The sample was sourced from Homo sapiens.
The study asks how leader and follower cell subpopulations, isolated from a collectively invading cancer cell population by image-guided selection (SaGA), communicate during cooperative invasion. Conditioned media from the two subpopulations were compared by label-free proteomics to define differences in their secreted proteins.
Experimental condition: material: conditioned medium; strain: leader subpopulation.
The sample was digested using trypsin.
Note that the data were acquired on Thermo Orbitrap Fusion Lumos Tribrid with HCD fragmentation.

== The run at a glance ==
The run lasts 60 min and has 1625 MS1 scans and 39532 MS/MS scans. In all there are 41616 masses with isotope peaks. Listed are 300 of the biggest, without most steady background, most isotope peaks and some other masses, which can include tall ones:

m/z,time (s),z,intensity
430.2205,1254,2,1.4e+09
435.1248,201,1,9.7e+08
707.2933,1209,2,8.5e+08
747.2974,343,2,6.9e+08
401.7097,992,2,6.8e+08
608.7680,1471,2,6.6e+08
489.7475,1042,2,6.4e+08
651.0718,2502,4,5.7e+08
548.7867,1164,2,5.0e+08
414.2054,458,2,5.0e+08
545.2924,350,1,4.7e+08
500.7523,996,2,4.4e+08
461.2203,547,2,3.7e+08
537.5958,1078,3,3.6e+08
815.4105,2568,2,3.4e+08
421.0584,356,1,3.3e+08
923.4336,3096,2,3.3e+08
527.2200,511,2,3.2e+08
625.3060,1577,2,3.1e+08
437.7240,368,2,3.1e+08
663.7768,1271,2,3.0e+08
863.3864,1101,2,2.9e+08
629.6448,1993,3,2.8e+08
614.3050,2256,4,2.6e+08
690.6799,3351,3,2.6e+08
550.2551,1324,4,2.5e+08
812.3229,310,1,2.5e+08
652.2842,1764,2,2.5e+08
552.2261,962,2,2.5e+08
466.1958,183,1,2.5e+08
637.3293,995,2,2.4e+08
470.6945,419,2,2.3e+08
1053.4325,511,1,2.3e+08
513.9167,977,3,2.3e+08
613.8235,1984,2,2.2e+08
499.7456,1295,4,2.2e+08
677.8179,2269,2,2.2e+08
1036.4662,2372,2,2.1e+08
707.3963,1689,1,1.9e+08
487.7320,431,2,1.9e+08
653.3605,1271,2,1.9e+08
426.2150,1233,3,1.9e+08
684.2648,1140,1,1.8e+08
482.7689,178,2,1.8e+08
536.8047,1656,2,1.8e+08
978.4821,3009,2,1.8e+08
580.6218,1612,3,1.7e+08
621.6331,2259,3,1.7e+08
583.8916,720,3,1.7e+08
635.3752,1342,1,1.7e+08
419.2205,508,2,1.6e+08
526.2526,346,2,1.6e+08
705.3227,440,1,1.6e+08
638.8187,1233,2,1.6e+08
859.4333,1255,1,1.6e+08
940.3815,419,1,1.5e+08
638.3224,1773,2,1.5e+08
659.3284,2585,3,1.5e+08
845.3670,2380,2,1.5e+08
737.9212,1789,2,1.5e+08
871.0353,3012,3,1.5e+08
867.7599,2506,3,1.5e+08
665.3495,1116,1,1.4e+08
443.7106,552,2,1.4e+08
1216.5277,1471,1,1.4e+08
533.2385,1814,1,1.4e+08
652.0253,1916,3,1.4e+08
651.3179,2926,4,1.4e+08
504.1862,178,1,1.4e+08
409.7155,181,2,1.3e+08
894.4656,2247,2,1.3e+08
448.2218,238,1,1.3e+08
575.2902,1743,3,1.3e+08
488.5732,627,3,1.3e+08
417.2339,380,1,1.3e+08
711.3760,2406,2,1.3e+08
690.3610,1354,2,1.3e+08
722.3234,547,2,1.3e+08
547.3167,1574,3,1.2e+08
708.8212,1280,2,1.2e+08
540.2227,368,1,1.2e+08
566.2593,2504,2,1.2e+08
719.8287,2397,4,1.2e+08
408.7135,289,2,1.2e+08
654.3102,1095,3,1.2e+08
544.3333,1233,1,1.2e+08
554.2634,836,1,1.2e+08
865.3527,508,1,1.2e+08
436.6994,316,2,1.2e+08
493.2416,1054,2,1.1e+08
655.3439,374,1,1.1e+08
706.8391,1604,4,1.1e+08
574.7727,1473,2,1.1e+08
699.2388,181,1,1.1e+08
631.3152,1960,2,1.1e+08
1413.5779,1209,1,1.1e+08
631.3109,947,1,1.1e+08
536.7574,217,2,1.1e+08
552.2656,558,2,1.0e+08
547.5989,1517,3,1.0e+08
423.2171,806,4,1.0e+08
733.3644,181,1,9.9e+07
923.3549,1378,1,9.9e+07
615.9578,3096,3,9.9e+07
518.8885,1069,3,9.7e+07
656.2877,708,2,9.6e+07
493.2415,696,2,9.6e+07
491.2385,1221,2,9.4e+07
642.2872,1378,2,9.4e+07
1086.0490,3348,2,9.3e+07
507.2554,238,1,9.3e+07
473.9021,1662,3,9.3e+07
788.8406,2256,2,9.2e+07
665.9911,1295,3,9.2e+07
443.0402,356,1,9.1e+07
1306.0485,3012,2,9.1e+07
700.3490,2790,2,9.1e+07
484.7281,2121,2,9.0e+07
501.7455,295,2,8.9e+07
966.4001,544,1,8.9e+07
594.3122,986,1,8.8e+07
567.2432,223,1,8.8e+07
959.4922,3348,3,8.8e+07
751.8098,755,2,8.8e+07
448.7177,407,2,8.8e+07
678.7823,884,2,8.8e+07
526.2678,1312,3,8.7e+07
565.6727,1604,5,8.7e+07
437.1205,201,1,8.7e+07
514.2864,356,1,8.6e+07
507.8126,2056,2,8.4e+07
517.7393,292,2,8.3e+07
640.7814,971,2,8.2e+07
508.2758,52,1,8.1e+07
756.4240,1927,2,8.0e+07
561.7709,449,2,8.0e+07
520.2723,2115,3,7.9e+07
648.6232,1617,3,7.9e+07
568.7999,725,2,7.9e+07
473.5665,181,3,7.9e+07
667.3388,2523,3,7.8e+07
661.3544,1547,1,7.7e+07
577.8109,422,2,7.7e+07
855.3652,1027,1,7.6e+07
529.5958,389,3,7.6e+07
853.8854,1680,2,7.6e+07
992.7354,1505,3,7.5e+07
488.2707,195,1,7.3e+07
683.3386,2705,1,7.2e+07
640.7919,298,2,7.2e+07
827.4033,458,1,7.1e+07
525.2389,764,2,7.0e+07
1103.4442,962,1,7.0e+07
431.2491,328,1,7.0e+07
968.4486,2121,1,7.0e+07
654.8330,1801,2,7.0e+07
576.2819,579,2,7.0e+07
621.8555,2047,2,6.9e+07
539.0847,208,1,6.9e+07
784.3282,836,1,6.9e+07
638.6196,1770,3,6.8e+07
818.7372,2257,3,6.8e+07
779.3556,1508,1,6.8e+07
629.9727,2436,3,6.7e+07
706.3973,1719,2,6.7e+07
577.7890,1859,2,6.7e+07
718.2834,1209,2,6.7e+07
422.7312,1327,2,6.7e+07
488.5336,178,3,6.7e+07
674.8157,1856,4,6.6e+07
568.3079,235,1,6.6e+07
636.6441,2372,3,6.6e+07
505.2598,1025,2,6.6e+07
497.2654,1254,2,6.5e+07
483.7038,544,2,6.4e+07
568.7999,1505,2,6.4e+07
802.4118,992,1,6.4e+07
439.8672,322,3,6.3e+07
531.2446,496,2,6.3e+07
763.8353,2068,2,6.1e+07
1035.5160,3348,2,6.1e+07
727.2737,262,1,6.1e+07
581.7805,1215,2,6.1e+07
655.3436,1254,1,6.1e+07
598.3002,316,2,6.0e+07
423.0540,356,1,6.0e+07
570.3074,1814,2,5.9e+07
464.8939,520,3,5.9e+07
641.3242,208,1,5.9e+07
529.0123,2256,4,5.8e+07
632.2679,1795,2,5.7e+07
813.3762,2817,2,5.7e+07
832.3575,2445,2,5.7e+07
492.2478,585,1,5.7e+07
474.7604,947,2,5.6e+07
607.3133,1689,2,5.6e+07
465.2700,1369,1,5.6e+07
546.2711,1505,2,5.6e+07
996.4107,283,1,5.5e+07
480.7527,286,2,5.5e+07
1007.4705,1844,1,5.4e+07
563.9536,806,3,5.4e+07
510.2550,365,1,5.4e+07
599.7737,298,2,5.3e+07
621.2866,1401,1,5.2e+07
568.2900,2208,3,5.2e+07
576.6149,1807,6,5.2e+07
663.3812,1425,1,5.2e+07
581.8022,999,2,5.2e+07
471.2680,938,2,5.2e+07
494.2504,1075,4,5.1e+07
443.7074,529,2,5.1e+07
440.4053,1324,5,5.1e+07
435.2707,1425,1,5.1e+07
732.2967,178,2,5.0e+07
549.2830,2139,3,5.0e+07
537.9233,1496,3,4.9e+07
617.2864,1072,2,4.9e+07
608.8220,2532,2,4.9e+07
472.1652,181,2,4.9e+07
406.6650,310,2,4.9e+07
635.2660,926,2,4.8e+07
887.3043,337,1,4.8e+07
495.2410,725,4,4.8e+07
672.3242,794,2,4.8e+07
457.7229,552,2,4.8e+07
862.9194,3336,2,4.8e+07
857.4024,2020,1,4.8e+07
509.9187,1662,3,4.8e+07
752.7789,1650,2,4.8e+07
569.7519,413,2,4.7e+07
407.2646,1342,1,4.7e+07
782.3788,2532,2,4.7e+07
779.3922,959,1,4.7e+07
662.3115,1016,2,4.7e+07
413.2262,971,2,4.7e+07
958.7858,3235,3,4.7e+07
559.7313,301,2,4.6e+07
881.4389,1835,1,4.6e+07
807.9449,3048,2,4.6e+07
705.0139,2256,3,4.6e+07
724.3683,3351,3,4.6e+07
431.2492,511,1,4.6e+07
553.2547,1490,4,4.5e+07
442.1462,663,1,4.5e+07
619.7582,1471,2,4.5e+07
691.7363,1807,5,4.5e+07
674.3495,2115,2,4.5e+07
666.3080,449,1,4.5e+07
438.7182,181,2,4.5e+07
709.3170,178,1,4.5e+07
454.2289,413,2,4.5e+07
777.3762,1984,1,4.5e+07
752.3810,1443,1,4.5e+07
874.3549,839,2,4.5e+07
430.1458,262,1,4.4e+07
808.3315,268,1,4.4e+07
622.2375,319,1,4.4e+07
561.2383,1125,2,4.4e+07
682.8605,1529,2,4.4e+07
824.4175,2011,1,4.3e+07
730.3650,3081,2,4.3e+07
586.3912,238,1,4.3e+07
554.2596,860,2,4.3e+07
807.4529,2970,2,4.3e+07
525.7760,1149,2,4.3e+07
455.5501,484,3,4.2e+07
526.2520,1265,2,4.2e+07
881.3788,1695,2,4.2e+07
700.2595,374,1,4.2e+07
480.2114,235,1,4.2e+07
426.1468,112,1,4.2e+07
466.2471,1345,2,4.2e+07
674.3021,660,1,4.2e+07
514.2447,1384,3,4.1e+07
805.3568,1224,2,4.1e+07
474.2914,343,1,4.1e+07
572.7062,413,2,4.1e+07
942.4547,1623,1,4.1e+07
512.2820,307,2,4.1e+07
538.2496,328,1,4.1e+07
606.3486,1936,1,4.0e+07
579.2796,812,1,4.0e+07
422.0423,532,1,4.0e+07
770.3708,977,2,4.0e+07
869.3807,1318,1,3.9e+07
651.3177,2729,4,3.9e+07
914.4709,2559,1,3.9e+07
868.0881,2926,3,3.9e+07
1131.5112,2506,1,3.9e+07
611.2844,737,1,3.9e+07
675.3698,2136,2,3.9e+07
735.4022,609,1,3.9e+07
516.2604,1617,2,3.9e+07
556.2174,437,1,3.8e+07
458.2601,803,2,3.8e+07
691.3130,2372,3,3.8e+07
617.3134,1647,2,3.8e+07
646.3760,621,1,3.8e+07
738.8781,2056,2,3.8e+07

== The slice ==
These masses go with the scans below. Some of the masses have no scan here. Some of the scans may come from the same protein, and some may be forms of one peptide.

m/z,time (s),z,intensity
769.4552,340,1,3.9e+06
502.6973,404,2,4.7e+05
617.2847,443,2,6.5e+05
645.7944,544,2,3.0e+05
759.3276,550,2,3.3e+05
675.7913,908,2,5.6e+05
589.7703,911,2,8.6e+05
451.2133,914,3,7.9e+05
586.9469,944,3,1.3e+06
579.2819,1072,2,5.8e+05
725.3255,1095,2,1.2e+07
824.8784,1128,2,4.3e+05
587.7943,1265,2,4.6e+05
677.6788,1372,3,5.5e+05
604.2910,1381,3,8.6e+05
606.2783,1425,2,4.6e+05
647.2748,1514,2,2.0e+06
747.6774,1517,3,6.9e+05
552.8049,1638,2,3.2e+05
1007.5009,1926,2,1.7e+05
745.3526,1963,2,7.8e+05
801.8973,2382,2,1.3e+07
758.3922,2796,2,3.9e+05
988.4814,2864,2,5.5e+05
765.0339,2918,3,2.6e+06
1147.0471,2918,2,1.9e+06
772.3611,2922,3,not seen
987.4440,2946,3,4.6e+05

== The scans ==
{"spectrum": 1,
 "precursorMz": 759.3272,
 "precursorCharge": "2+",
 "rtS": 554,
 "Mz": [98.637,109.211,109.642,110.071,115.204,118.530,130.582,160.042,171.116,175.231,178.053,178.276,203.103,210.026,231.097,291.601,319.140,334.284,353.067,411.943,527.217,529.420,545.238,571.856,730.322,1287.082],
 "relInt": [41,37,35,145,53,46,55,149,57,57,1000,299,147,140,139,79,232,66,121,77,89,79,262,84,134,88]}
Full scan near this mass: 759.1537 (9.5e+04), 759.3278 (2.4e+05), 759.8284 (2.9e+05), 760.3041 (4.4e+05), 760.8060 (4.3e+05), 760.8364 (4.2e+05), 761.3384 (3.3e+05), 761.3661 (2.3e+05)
Call: TESNQEVANPEHY
Certainty: probable
Protein: Eukaryotic translation initiation factor 4E (EIF4E, P06730)
Peaks accounted for: 319.140 is y2; 545.238 is y4; 730.322 is y6; 231.097 is b2; 527.217 is y4-H2O; 203.103 is a2; 110.071 is H immonium

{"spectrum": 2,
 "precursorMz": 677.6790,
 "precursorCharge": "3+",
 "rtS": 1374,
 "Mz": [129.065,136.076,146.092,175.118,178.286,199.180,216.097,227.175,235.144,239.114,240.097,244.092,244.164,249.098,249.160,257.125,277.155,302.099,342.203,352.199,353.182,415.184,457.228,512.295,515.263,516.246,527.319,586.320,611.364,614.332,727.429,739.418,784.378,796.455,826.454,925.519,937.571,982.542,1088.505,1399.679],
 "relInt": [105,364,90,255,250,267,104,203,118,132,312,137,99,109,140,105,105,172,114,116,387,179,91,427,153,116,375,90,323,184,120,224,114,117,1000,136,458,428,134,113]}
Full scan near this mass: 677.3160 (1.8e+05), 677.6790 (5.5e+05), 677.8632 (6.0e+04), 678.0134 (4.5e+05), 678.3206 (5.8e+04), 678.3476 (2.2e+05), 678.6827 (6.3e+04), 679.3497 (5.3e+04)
Call: QQLYVSSNEGVSQVSLHR
Certainty: secure
Protein: Semaphorin-3C (SEMA3C, Q99985)
Peaks accounted for: 175.118 is y1; 512.295 is y4; 611.364 is y5; 739.418 is y6; 826.454 is y7; 925.519 is y8; 982.542 is y9; 1399.679 is y13; 257.125 is b2; 239.114 is b2-H2O; 240.097 is b2-NH3; 352.199 is b3-H2O; 353.182 is b3-NH3; 515.263 is b4-H2O; 516.246 is b4-NH3; 614.332 is b5-H2O; 1088.505 is b10-H2O; 216.097 is internal SQ; 244.092 is internal NE; 249.160 is internal LY-CO; 277.155 is internal LY; 136.076 is Y immonium

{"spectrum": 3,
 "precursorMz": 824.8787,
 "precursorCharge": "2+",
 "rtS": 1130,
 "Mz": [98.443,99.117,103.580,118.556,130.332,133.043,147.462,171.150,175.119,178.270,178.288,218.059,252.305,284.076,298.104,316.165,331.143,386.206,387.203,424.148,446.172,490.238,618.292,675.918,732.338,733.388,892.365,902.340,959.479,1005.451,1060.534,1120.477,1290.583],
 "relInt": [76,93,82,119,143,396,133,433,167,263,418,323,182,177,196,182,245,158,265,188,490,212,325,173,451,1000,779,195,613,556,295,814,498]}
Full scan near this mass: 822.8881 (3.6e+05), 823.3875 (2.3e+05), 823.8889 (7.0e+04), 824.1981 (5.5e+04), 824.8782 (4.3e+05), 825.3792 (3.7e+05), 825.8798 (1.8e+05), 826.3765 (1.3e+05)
Call: VVC[Carbamidomethyl]GLDLC[Carbamidomethyl]NQGNSGR
Certainty: secure
Protein: Urokinase plasminogen activator surface receptor (PLAUR, Q03405)
Peaks accounted for: 175.119 is y1; 490.238 is y5; 618.292 is y6; 732.338 is y7; 892.365 is y8; 1005.451 is y9; 1120.477 is y10; 1290.583 is y12; 171.150 is a2; 331.143 is internal C[Carbamidomethyl]GL; 446.172 is internal C[Carbamidomethyl]GLD; 133.043 is C(cam) immonium

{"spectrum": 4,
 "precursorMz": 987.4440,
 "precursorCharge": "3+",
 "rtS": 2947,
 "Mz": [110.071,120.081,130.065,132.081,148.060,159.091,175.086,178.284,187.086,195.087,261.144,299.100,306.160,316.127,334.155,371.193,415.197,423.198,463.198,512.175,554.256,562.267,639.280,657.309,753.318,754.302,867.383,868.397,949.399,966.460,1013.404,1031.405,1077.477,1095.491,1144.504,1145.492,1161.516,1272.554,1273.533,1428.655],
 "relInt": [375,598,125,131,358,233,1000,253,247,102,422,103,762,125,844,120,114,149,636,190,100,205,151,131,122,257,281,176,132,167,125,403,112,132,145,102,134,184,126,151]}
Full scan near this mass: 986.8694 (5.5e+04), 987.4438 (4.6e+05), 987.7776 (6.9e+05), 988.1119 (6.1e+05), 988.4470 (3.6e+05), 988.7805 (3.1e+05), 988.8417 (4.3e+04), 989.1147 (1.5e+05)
Call: FWEVISDEHGIDPTGTYHGDSDLQLE
Certainty: probable
Protein: Tubulin beta-4B chain (TUBB4B, P68371) (or a close relative)
Peaks accounted for: 148.060 is y1; 261.144 is y2; 639.280 is y11++; 334.155 is b2; 463.198 is b3; 562.267 is b4; 657.309 is b11++; 1428.655 is b12; 371.193 is y3-H2O; 306.160 is a2; 195.087 is internal HG; 316.127 is internal WE; 415.197 is internal WEV; 423.198 is internal HGID; 110.071 is H immonium; 120.081 is F immonium; 159.091 is W immonium

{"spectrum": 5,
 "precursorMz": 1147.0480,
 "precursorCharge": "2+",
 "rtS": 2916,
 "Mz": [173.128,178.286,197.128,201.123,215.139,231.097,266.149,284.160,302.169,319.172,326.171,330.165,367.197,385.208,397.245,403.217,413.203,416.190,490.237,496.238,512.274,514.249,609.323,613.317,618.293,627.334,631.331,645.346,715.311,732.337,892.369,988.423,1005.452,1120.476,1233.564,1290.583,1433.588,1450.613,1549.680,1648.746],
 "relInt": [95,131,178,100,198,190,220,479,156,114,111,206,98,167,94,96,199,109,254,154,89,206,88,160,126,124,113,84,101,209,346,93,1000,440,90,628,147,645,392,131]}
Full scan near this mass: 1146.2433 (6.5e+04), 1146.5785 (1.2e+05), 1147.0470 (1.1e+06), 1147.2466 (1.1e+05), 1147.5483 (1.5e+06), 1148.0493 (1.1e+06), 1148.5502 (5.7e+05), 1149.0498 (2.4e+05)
Compared with scan 3, the neutral mass is about 644.34 Da heavier. Shared peaks include scan 3's y5, y6, y7, y8, y9, y10 and y12.
Call: ITSLTEVVC[Carbamidomethyl]GLDLC[Carbamidomethyl]NQGNSGR
Certainty: secure
Protein: Urokinase plasminogen activator surface receptor (PLAUR, Q03405)
Peaks accounted for: 319.172 is y3; 490.237 is y5; 618.293 is y6; 732.337 is y7; 892.369 is y8; 1005.452 is y9; 1120.476 is y10; 1233.564 is y11; 1290.583 is y12; 1450.613 is y13; 1549.680 is y14; 1648.746 is y15; 215.139 is b2; 302.169 is b3; 645.346 is b6; 416.190 is y4-NH3; 715.311 is y7-NH3; 988.423 is y9-NH3; 1433.588 is y13-NH3; 197.128 is b2-H2O; 284.160 is b3-H2O; 397.245 is b4-H2O; 627.334 is b6-H2O; 173.128 is internal SL-CO; 201.123 is internal SL; 231.097 is internal TE; 330.165 is internal TEV; 403.217 is internal TSLT

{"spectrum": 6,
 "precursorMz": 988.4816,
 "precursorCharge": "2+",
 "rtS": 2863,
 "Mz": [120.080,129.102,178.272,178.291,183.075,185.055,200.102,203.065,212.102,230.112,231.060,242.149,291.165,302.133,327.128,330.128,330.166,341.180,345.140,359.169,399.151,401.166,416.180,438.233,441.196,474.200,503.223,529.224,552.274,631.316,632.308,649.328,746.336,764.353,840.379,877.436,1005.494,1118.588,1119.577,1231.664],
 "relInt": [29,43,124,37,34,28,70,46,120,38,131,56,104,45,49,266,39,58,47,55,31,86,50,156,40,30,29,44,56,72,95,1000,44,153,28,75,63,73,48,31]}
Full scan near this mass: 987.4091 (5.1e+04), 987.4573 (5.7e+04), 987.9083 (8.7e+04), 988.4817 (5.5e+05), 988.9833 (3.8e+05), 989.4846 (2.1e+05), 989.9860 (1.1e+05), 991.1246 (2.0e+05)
Call: DDVAQTDLLQIDPNFGSK
Certainty: secure
Protein: Amino acid transporter heavy chain SLC3A2 (SLC3A2, P08195)
Peaks accounted for: 291.165 is y3; 438.233 is y4; 552.274 is y5; 649.328 is y6; 764.353 is y7; 877.436 is y8; 1005.494 is y9; 1118.588 is y10; 1231.664 is y11; 231.060 is b2; 330.128 is b3; 401.166 is b4; 529.224 is b5; 129.102 is y1-H2O; 631.316 is y6-H2O; 632.308 is y6-NH3; 203.065 is a2; 302.133 is a3; 200.102 is internal AQ; 212.102 is internal PN; 230.112 is internal QT; 242.149 is internal LQ; 327.128 is internal DPN; 330.166 is internal TDL; 345.140 is internal QTD; 359.169 is internal PNF; 474.200 is internal DPNF; 503.223 is internal PNFGS; 120.080 is F immonium

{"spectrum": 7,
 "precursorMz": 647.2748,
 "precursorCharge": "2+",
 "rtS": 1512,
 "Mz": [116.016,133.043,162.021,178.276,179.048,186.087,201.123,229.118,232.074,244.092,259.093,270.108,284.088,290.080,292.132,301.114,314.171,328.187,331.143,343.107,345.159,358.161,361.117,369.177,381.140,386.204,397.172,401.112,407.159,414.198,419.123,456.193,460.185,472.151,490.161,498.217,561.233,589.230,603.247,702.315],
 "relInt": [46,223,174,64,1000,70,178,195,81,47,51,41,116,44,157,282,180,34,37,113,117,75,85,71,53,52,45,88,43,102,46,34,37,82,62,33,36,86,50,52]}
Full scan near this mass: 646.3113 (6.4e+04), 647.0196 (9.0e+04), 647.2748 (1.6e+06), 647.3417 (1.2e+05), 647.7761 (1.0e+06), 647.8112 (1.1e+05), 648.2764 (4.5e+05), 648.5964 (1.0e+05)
Call: VEEC[Carbamidomethyl]ALGQDLC[Carbamidomethyl]
Certainty: secure
Protein: Urokinase plasminogen activator surface receptor (PLAUR, Q03405)
Peaks accounted for: 179.048 is y1; 292.132 is y2; 407.159 is y3; 229.118 is b2; 358.161 is b3; 589.230 is b5; 702.315 is b6; 201.123 is a2; 561.233 is a5; 186.087 is internal GQ; 232.074 is internal C[Carbamidomethyl]A; 244.092 is internal QD; 259.093 is internal EE; 290.080 is internal EC[Carbamidomethyl]; 301.114 is internal GQD; 343.107 is internal EC[Carbamidomethyl]A-H2O; 345.159 is internal C[Carbamidomethyl]AL; 361.117 is internal EC[Carbamidomethyl]A; 401.112 is internal EEC[Carbamidomethyl]-H2O; 414.198 is internal LGQD; 419.123 is internal EEC[Carbamidomethyl]; 490.161 is internal EEC[Carbamidomethyl]A; 133.043 is C(cam) immonium

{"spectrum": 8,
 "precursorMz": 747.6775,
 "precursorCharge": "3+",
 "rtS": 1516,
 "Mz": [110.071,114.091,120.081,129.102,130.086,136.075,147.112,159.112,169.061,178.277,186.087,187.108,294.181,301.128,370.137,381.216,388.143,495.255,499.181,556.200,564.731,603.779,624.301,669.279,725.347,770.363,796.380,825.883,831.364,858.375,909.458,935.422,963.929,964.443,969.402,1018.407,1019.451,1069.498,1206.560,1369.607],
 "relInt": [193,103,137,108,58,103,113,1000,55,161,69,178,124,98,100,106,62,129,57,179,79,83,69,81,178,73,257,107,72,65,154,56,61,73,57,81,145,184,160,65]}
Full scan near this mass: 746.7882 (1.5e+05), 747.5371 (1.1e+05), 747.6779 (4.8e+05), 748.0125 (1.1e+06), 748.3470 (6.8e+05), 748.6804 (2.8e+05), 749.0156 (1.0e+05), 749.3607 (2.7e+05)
Call: SVQGSDQGLYHC[Carbamidomethyl]IATENSFK
Certainty: secure
Protein: Semaphorin-3C (SEMA3C, Q99985)
Peaks accounted for: 147.112 is y1; 294.181 is y2; 381.216 is y3; 495.255 is y4; 624.301 is y5; 725.347 is y6; 796.380 is y7; 909.458 is y8; 1069.498 is y9; 1206.560 is y10; 603.779 is y10++; 1369.607 is y11; 770.363 is y13++; 935.422 is y16++; 963.929 is y17++; 187.108 is b2; 129.102 is y1-H2O; 130.086 is y1-NH3; 825.883 is y14-NH3++; 1019.451 is y18-NH3++; 159.112 is a2; 186.087 is internal QG; 301.128 is internal YH; 388.143 is internal QGSD; 110.071 is H immonium; 120.081 is F immonium; 136.075 is Y immonium

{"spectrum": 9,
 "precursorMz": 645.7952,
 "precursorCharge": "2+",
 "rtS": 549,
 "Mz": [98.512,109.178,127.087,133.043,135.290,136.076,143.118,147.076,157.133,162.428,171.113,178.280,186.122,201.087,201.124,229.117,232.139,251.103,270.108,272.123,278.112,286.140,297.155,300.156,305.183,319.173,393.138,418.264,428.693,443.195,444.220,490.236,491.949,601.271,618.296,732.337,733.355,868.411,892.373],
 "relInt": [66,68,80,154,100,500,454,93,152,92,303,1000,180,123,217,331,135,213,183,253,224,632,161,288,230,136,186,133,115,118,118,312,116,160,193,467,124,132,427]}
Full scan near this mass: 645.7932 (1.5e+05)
Against scan 3, the neutral mass is about 358.17 Da lighter. Shared peaks include scan 3's y5, y6, y7 and y8.
Call: GLDLC[Carbamidomethyl]NQGNSGR
Certainty: secure
Protein: Urokinase plasminogen activator surface receptor (PLAUR, Q03405)
Peaks accounted for: 232.139 is y2; 319.173 is y3; 490.236 is y5; 618.296 is y6; 732.337 is y7; 892.373 is y8; 171.113 is b2; 286.140 is b3; 601.271 is y6-NH3; 143.118 is a2; 133.043 is C(cam) immonium

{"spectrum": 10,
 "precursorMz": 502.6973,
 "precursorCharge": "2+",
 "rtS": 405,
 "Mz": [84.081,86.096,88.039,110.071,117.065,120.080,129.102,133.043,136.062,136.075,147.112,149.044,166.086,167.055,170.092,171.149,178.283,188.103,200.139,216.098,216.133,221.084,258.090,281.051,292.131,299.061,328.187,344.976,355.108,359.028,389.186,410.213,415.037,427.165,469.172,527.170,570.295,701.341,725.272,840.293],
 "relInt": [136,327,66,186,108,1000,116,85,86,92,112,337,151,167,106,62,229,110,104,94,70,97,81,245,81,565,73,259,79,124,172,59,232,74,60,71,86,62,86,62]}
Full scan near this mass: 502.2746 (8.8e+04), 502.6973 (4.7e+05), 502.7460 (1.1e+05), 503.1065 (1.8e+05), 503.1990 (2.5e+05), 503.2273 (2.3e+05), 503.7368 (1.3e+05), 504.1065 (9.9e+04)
Call: DPTHGC[Carbamidomethyl]GNF
Certainty: uncertain
Protein: Semaphorin-3C (SEMA3C, Q99985), if the peptide is right
Peaks accounted for: 166.086 is y1; 725.272 is b7; 88.039 is a1; 110.071 is H immonium; 120.080 is F immonium; 133.043 is C(cam) immonium

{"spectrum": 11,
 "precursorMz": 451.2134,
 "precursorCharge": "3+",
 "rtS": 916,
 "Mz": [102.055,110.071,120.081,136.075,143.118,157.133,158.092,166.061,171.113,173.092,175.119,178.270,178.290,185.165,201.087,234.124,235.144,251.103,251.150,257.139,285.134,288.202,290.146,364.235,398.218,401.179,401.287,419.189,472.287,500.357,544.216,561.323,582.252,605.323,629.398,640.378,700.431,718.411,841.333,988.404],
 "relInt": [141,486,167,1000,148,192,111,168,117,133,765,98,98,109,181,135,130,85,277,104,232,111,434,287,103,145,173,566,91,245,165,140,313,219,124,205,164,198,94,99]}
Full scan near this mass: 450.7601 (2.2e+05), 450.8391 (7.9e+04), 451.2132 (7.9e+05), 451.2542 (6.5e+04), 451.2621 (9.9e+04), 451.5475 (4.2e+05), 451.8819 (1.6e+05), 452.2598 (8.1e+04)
Call: IIHFGSDYEDR
Certainty: probable
Protein: Major prion protein (PRNP, P04156)
Peaks accounted for: 175.119 is y1; 290.146 is y2; 419.189 is y3; 582.252 is y4; 841.333 is y7; 988.404 is y8; 364.235 is b3; 158.092 is y1-NH3; 401.179 is y3-H2O; 251.150 is internal IH; 257.139 is internal HF-CO; 285.134 is internal HF; 398.218 is internal IHF; 102.055 is E immonium; 110.071 is H immonium; 120.081 is F immonium; 136.075 is Y immonium

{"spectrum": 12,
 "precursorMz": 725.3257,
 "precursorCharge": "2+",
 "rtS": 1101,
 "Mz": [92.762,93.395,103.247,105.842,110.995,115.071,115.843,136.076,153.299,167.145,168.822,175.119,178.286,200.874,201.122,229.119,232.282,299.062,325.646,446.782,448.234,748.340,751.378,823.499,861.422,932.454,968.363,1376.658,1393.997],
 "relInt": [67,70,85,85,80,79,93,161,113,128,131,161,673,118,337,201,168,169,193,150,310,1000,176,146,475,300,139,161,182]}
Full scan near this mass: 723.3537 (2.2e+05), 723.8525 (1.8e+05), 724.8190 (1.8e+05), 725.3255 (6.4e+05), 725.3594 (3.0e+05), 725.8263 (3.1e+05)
Call: VEEC[Carbamidomethyl]ALGQDLC[Carbamidomethyl]R
Certainty: secure
Protein: Urokinase plasminogen activator surface receptor (PLAUR, Q03405)
Peaks accounted for: 175.119 is y1; 448.234 is y3; 748.340 is y6; 861.422 is y7; 932.454 is y8; 229.119 is b2; 201.122 is a2

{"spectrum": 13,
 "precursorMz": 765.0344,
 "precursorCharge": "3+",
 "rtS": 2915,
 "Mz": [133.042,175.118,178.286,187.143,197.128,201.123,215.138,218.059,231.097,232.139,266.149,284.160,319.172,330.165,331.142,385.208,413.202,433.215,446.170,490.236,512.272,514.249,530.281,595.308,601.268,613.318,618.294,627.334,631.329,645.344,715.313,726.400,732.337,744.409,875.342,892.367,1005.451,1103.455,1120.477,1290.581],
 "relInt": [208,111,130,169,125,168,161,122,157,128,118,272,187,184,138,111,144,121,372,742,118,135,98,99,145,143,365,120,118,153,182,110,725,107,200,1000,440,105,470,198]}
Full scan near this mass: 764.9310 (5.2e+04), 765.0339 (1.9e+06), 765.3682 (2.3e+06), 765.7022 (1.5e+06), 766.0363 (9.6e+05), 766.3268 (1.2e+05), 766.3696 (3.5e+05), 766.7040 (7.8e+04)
Same neutral mass as scan 5, in a different charge state and at about the same time. Shared peaks include scan 5's y3, y5, y6, y7, y8, y9, y10 and y12.
Call: ITSLTEVVC[Carbamidomethyl]GLDLC[Carbamidomethyl]NQGNSGR
Certainty: secure
Protein: Urokinase plasminogen activator surface receptor (PLAUR, Q03405)
Peaks accounted for: 175.118 is y1; 232.139 is y2; 319.172 is y3; 433.215 is y4; 490.236 is y5; 618.294 is y6; 732.337 is y7; 892.367 is y8; 1005.451 is y9; 1120.477 is y10; 1290.581 is y12; 215.138 is b2; 645.344 is b6; 744.409 is b7; 601.268 is y6-NH3; 715.313 is y7-NH3; 875.342 is y8-NH3; 1103.455 is y10-NH3; 197.128 is b2-H2O; 284.160 is b3-H2O; 627.334 is b6-H2O; 726.400 is b7-H2O; 187.143 is a2; 201.123 is internal SL; 218.059 is internal C[Carbamidomethyl]G; 231.097 is internal TE; 330.165 is internal TEV; 331.142 is internal C[Carbamidomethyl]GL; 446.170 is internal C[Carbamidomethyl]GLD; 133.042 is C(cam) immonium

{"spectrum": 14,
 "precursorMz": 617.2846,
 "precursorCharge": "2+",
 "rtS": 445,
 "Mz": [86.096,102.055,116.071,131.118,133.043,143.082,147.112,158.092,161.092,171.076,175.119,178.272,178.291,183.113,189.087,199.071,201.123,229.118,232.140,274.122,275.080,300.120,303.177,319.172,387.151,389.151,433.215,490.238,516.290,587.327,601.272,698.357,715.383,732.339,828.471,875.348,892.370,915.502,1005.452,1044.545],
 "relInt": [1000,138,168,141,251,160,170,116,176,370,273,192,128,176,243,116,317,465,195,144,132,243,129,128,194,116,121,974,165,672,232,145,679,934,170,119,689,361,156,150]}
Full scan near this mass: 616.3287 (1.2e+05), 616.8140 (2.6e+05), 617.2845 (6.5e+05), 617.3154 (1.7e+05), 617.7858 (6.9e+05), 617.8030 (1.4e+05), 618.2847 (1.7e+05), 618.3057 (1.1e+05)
Against scan 9, the neutral mass is about 57.02 Da lighter. The peaks in common include scan 9's y2, y3, y5, y7 and y8. Shifted by that mass: that scan's b3 to 229.118 (b2 here).
Call: LDLC[Carbamidomethyl]NQGNSGR
Certainty: secure
Protein: Urokinase plasminogen activator surface receptor (PLAUR, Q03405)
Peaks accounted for: 175.119 is y1; 232.140 is y2; 319.172 is y3; 433.215 is y4; 490.238 is y5; 732.339 is y7; 892.370 is y8; 1005.452 is y9; 229.118 is b2; 158.092 is y1-NH3; 601.272 is y6-NH3; 875.348 is y8-NH3; 201.123 is a2; 274.122 is internal LC[Carbamidomethyl]; 275.080 is internal C[Carbamidomethyl]N; 389.151 is internal DLC[Carbamidomethyl]; 86.096 is L/I immonium; 133.043 is C(cam) immonium

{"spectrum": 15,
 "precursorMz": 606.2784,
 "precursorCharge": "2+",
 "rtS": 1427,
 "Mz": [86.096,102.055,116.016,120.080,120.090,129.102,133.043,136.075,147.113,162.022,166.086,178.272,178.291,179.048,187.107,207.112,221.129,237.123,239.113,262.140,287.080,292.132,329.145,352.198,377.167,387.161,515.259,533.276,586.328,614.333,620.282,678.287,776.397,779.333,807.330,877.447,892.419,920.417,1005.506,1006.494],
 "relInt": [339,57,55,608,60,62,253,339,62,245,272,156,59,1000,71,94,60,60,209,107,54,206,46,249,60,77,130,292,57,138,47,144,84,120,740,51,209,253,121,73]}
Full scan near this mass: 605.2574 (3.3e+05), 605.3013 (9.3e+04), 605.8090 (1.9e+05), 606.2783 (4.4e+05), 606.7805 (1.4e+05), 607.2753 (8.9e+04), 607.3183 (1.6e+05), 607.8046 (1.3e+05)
Call: THLYVC[Carbamidomethyl]GSGAF
Certainty: secure
Protein: Semaphorin-3C (SEMA3C, Q99985)
Peaks accounted for: 166.086 is y1; 237.123 is y2; 239.113 is b2; 352.198 is b3; 515.259 is b4; 614.333 is b5; 86.096 is L/I immonium; 120.080 is F immonium; 133.043 is C(cam) immonium; 136.075 is Y immonium

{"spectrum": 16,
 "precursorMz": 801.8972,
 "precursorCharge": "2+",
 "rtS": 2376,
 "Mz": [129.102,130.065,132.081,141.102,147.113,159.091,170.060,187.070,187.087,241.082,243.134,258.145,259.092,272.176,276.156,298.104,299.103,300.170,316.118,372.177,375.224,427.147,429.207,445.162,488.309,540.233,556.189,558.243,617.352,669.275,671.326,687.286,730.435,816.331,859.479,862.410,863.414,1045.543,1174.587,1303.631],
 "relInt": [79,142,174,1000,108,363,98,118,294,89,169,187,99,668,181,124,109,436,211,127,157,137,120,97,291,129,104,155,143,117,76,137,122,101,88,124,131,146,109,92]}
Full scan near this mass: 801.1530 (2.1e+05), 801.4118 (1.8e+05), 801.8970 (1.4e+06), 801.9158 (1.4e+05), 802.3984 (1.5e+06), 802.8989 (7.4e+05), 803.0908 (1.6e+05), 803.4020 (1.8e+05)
Call: LWEEGEELELVEK
Certainty: secure
Protein: Urokinase plasminogen activator surface receptor (PLAUR, Q03405)
Peaks accounted for: 147.113 is y1; 276.156 is y2; 375.224 is y3; 488.309 is y4; 617.352 is y5; 730.435 is y6; 859.479 is y7; 1045.543 is y9; 1174.587 is y10; 1303.631 is y11; 300.170 is b2; 129.102 is y1-H2O; 258.145 is y2-H2O; 272.176 is a2; 187.070 is internal EG; 241.082 is internal EE-H2O; 243.134 is internal EL; 259.092 is internal EE; 372.177 is internal EEL; 159.091 is W immonium

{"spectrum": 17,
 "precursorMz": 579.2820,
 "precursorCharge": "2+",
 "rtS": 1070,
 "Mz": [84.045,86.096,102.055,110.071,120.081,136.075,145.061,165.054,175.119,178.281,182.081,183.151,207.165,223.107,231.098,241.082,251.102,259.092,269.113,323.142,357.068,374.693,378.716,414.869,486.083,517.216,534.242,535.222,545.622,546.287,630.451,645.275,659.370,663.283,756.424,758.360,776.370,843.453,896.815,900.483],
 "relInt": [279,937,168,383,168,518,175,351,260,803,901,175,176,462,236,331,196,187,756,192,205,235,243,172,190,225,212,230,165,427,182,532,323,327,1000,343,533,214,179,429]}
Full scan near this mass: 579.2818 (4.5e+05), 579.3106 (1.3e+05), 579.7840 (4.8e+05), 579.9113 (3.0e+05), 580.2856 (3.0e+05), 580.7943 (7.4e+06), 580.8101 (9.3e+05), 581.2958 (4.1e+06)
Call: EGPNHQLISY
Certainty: secure
Protein: Semaphorin-3C (SEMA3C, Q99985)
Peaks accounted for: 182.081 is y1; 269.113 is y2; 535.222 is b5; 663.283 is b6; 776.370 is b7; 251.102 is y2-H2O; 517.216 is b5-H2O; 645.275 is b6-H2O; 323.142 is b6-H2O++; 758.360 is b7-H2O; 102.055 is a1; 84.045 is E-H2O immonium; 86.096 is L/I immonium; 110.071 is H immonium; 136.075 is Y immonium

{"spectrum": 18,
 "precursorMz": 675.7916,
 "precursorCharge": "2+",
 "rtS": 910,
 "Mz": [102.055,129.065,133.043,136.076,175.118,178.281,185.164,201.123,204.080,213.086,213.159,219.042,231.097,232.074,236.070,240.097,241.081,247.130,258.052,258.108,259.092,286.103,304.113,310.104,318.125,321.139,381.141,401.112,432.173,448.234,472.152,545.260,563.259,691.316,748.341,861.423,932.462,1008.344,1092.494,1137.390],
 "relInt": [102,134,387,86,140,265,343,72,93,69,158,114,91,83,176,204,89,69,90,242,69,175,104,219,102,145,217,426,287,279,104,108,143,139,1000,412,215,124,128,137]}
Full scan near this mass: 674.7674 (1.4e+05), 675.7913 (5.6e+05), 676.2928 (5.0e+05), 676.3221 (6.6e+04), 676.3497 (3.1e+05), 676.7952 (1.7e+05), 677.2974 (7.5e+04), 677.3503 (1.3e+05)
Compared with scan 12, this peptide measures about 99.07 Da lighter. Recurring here: that scan's y1, y3, y6, y7 and y8.
Call: EEC[Carbamidomethyl]ALGQDLC[Carbamidomethyl]R
Certainty: secure
Protein: Urokinase plasminogen activator surface receptor (PLAUR, Q03405)
Peaks accounted for: 175.118 is y1; 448.234 is y3; 563.259 is y4; 691.316 is y5; 748.341 is y6; 861.423 is y7; 932.462 is y8; 1092.494 is y9; 259.092 is b2; 318.125 is y2-NH3; 241.081 is b2-H2O; 401.112 is b3-H2O; 472.152 is b4-H2O; 102.055 is a1; 231.097 is a2; 204.080 is internal C[Carbamidomethyl]A-CO; 232.074 is internal C[Carbamidomethyl]A; 133.043 is C(cam) immonium

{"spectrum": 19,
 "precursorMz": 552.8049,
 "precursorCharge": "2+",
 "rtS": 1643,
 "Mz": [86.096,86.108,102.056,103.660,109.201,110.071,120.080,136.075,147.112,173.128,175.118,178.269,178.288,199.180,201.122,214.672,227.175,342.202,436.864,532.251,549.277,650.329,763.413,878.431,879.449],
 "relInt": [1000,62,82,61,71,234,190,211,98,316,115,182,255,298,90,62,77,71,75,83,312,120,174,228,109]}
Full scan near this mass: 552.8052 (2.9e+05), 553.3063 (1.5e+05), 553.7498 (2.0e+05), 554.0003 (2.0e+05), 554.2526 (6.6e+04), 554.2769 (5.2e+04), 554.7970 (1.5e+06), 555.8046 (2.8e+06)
Call: ILDLTPNYR
Certainty: secure
Protein: Amino acid transporter heavy chain SLC3A2 (SLC3A2, P08195)
Peaks accounted for: 175.118 is y1; 549.277 is y4; 650.329 is y5; 763.413 is y6; 878.431 is y7; 227.175 is b2; 342.202 is b3; 532.251 is y4-NH3; 199.180 is a2; 86.096 is L/I immonium; 136.075 is Y immonium

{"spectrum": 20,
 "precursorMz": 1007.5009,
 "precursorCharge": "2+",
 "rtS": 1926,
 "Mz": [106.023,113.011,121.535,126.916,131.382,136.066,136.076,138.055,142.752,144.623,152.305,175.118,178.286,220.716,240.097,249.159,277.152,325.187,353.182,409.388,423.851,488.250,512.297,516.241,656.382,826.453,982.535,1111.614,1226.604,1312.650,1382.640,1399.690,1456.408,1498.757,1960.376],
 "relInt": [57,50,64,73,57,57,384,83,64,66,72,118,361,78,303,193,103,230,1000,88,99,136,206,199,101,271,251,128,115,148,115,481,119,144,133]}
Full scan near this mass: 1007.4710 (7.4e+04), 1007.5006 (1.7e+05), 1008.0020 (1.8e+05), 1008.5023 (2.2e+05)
Relative to scan 2, this peptide measures about 17.03 Da lighter. Recurring here: that scan's y1, y4, y7, y9 and y13. Moved by the same mass: scan 2's b2 to 240.097.
Call: [Gln->pyro-Glu]-QQLYVSSNEGVSQVSLHR
Certainty: secure
Protein: Semaphorin-3C (SEMA3C, Q99985)
Peaks accounted for: 175.118 is y1; 512.297 is y4; 826.453 is y7; 982.535 is y9; 1312.650 is y12; 1399.690 is y13; 1498.757 is y14; 240.097 is b2; 353.182 is b3; 516.241 is b4; 1382.640 is y13-NH3; 325.187 is a3; 488.250 is a4; 249.159 is internal LY-CO; 277.152 is internal LY; 136.076 is Y immonium

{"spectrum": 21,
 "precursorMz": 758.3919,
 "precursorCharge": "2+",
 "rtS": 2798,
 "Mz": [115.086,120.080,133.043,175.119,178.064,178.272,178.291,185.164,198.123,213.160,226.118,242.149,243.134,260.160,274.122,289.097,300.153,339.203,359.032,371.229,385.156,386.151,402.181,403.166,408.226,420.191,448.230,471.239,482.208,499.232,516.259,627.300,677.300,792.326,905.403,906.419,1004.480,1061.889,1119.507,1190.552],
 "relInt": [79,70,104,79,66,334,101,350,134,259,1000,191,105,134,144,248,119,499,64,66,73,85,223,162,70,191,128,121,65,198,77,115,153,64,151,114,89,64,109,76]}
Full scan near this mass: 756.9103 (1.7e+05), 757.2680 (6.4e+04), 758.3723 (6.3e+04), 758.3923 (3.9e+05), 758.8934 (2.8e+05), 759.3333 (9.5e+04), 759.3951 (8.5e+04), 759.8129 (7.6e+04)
Call: IVLADVIDNDSWR
Certainty: secure
Protein: Bifunctional phosphoribosylaminoimidazole carboxylase/phosphoribosylaminoimidazole succinocarboxamide synthetase (PAICS, P22234)
Peaks accounted for: 175.119 is y1; 448.230 is y3; 677.300 is y5; 792.326 is y6; 905.403 is y7; 1004.480 is y8; 1119.507 is y9; 1190.552 is y10; 213.160 is b2; 185.164 is a2; 300.153 is internal LAD

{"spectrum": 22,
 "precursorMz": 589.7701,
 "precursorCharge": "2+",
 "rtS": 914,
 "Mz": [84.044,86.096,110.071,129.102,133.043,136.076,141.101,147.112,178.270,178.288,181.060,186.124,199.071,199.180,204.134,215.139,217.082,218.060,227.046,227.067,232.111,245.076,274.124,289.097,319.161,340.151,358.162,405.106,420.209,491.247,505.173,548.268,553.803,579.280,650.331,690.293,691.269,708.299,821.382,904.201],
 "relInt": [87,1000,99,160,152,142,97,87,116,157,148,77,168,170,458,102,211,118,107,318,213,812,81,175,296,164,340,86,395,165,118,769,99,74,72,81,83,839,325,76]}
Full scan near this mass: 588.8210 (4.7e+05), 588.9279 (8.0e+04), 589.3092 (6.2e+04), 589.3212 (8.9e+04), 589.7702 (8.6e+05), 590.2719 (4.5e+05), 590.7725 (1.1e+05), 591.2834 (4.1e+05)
Call: EDLLC[Carbamidomethyl]GATDGK
Certainty: secure
Protein: Cation-independent mannose-6-phosphate receptor (IGF2R, P11717)
Peaks accounted for: 147.112 is y1; 204.134 is y2; 319.161 is y3; 420.209 is y4; 491.247 is y5; 548.268 is y6; 708.299 is y7; 821.382 is y8; 245.076 is b2; 358.162 is b3; 129.102 is y1-H2O; 186.124 is y2-H2O; 690.293 is y7-H2O; 691.269 is y7-NH3; 227.067 is b2-H2O; 340.151 is b3-H2O; 217.082 is a2; 218.060 is internal C[Carbamidomethyl]G; 274.124 is internal LC[Carbamidomethyl]; 289.097 is internal C[Carbamidomethyl]GA; 84.044 is E-H2O immonium; 86.096 is L/I immonium; 133.043 is C(cam) immonium

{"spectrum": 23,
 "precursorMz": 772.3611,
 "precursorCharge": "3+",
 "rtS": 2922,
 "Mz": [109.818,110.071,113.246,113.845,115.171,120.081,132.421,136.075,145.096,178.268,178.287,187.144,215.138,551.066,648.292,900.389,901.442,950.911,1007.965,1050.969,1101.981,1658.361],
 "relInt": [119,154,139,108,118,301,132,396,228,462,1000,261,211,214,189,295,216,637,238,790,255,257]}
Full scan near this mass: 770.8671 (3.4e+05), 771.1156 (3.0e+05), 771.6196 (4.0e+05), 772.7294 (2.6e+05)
Call: unassigned

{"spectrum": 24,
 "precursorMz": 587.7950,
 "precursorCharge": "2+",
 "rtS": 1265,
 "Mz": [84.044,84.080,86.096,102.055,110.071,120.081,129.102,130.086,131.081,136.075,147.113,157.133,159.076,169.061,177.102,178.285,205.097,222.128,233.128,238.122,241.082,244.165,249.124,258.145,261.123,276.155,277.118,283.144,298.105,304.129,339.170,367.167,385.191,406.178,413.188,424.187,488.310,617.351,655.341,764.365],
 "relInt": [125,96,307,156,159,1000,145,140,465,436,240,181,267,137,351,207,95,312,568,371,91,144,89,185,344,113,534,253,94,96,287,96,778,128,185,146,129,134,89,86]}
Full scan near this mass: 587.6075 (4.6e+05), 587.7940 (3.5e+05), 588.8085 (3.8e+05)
Against scan 16, the neutral mass is about 428.20 Da lighter. Recurring here: scan 16's y1, y2, y4 and y5.
Call: EGEELELVEK
Certainty: probable
Protein: Urokinase plasminogen activator surface receptor (PLAUR, Q03405)
Peaks accounted for: 147.113 is y1; 276.155 is y2; 488.310 is y4; 617.351 is y5; 129.102 is y1-H2O; 130.086 is y1-NH3; 258.145 is y2-H2O; 169.061 is b2-H2O; 298.105 is b3-H2O; 102.055 is a1; 159.076 is a2; 84.044 is E-H2O immonium; 84.080 is K-NH3 immonium; 86.096 is L/I immonium

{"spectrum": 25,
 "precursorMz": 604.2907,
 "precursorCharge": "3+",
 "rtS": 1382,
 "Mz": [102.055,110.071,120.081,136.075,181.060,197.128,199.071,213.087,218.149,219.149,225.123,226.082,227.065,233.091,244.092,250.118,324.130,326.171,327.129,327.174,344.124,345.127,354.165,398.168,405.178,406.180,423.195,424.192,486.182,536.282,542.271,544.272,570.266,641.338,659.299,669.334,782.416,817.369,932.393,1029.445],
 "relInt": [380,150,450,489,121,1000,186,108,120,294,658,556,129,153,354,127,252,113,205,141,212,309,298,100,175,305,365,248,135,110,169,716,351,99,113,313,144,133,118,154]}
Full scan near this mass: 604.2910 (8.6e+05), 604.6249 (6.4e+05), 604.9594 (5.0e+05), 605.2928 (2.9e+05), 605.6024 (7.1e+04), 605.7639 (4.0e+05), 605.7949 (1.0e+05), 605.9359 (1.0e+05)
Call: FVDAHVIPDGTDPNDAK
Certainty: secure
Protein: Semaphorin-3C (SEMA3C, Q99985)
Peaks accounted for: 218.149 is y2; 544.272 is y5; 659.299 is y6; 817.369 is y8; 932.393 is y9; 1029.445 is y10; 570.266 is b5; 669.334 is b6; 782.416 is b7; 219.149 is a2; 542.271 is a5; 641.338 is a6; 324.130 is internal DAH; 326.171 is internal IPD; 327.129 is internal DPN; 398.168 is internal PNDA; 423.195 is internal VDAH; 486.182 is internal PDGTD; 110.071 is H immonium; 120.081 is F immonium

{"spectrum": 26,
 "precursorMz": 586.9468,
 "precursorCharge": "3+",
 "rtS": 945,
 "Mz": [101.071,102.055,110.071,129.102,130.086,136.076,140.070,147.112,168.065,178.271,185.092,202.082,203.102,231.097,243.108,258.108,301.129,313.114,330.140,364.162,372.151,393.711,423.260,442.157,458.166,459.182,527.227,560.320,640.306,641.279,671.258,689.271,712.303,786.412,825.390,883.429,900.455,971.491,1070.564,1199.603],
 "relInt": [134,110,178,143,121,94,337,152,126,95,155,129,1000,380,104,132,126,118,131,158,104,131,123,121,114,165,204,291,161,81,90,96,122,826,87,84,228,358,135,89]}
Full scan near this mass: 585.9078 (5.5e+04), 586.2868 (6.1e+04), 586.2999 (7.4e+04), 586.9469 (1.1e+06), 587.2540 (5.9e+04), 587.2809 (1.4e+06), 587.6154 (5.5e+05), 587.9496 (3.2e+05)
Against scan 1, the neutral mass is about 241.18 Da heavier. Shared peaks include that scan's b2. Moved by the same mass: scan 1's y2 to 560.320 (y4 here), y4 to 786.412 (y6 here), y6 to 971.491 (y8 here).
Call: TESNQEVANPEHYIK
Certainty: secure
Protein: Eukaryotic translation initiation factor 4E (EIF4E, P06730)
Peaks accounted for: 147.112 is y1; 423.260 is y3; 560.320 is y4; 786.412 is y6; 393.711 is y6++; 900.455 is y7; 971.491 is y8; 1070.564 is y9; 1199.603 is y10; 231.097 is b2; 689.271 is b6; 129.102 is y1-H2O; 130.086 is y1-NH3; 883.429 is y7-NH3; 671.258 is b6-H2O; 203.102 is a2; 202.082 is internal SN; 243.108 is internal NQ; 258.108 is internal QE; 301.129 is internal HY; 330.140 is internal SNQ; 364.162 is internal PEH; 372.151 is internal NQE; 459.182 is internal ESNQ; 527.227 is internal PEHY; 640.306 is internal PEHYI; 101.071 is Q immonium; 102.055 is E immonium; 110.071 is H immonium; 136.076 is Y immonium

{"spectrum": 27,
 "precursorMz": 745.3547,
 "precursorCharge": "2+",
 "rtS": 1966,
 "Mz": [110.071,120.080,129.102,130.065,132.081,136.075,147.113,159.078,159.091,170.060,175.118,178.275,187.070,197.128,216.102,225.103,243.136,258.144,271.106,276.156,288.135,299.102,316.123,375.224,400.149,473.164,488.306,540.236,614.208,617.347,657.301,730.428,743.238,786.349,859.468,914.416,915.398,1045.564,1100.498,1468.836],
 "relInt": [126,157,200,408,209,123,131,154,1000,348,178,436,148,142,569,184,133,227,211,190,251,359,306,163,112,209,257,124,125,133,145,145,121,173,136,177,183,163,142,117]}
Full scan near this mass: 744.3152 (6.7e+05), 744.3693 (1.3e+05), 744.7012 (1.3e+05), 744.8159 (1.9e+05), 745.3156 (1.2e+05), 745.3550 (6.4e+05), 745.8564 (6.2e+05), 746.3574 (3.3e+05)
Against scan 16, this peptide measures about 113.09 Da lighter. Shared peaks include scan 16's y1, y2, y3, y4, y5, y6 and y7.
Call: WEEGEELELVEK
Certainty: secure
Protein: Urokinase plasminogen activator surface receptor (PLAUR, Q03405)
Peaks accounted for: 147.113 is y1; 276.156 is y2; 375.224 is y3; 488.306 is y4; 617.347 is y5; 730.428 is y6; 859.468 is y7; 316.123 is b2; 129.102 is y1-H2O; 258.144 is y2-H2O; 288.135 is a2; 159.091 is W immonium

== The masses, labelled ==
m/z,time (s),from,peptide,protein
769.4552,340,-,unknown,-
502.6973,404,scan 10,DPTHGC[Carbamidomethyl]GNF (uncertain),"SEMA3C, if the peptide is right"
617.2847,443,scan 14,LDLC[Carbamidomethyl]NQGNSGR,PLAUR
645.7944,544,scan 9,GLDLC[Carbamidomethyl]NQGNSGR,PLAUR
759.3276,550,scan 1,TESNQEVANPEHY,EIF4E
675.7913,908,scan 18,EEC[Carbamidomethyl]ALGQDLC[Carbamidomethyl]R,PLAUR
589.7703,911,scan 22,EDLLC[Carbamidomethyl]GATDGK,IGF2R
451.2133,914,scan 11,IIHFGSDYEDR,PRNP
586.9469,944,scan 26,TESNQEVANPEHYIK,EIF4E
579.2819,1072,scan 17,EGPNHQLISY,SEMA3C
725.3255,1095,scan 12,VEEC[Carbamidomethyl]ALGQDLC[Carbamidomethyl]R,PLAUR
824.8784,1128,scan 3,VVC[Carbamidomethyl]GLDLC[Carbamidomethyl]NQGNSGR,PLAUR
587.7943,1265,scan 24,EGEELELVEK,PLAUR
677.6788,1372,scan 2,QQLYVSSNEGVSQVSLHR,SEMA3C
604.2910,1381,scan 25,FVDAHVIPDGTDPNDAK,SEMA3C
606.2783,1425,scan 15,THLYVC[Carbamidomethyl]GSGAF,SEMA3C
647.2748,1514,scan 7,VEEC[Carbamidomethyl]ALGQDLC[Carbamidomethyl],PLAUR
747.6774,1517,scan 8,SVQGSDQGLYHC[Carbamidomethyl]IATENSFK,SEMA3C
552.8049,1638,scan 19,ILDLTPNYR,SLC3A2
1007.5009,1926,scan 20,[Gln->pyro-Glu]-QQLYVSSNEGVSQVSLHR,SEMA3C
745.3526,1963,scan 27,WEEGEELELVEK,PLAUR
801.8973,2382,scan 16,LWEEGEELELVEK,PLAUR
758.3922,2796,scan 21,IVLADVIDNDSWR,PAICS
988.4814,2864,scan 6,DDVAQTDLLQIDPNFGSK,SLC3A2
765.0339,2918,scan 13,ITSLTEVVC[Carbamidomethyl]GLDLC[Carbamidomethyl]NQGNSGR,PLAUR
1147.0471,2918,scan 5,ITSLTEVVC[Carbamidomethyl]GLDLC[Carbamidomethyl]NQGNSGR,PLAUR
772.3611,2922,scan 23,unknown,-
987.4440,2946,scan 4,FWEVISDEHGIDPTGTYHGDSDLQLE,TUBB4B (or a close relative)

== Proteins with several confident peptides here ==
- Scans 1 and 26: 2 peptides of Eukaryotic translation initiation factor 4E (EIF4E, P06730). These scans cover residues 22-36 of its 217 residues.
- Scans 2, 8, 15, 17, 20 and 25: 5 peptides of Semaphorin-3C (SEMA3C, Q99985). These scans cover residues 125-135, 223-239, 357-366, 496-513 and 632-651 of its 751 residues. Scan 10 may belong here too.
- Scans 3, 5, 7, 9, 12, 13, 14, 16, 18, 24 and 27: 10 peptides of Urokinase plasminogen activator surface receptor (PLAUR, Q03405). These scans cover residues 36-47, 53-65 and 85-105 of its 335 residues.
- Scans 6 and 19: 2 peptides of Amino acid transporter heavy chain SLC3A2 (SLC3A2, P08195). These scans cover residues 270-287 and 305-313 of its 630 residues.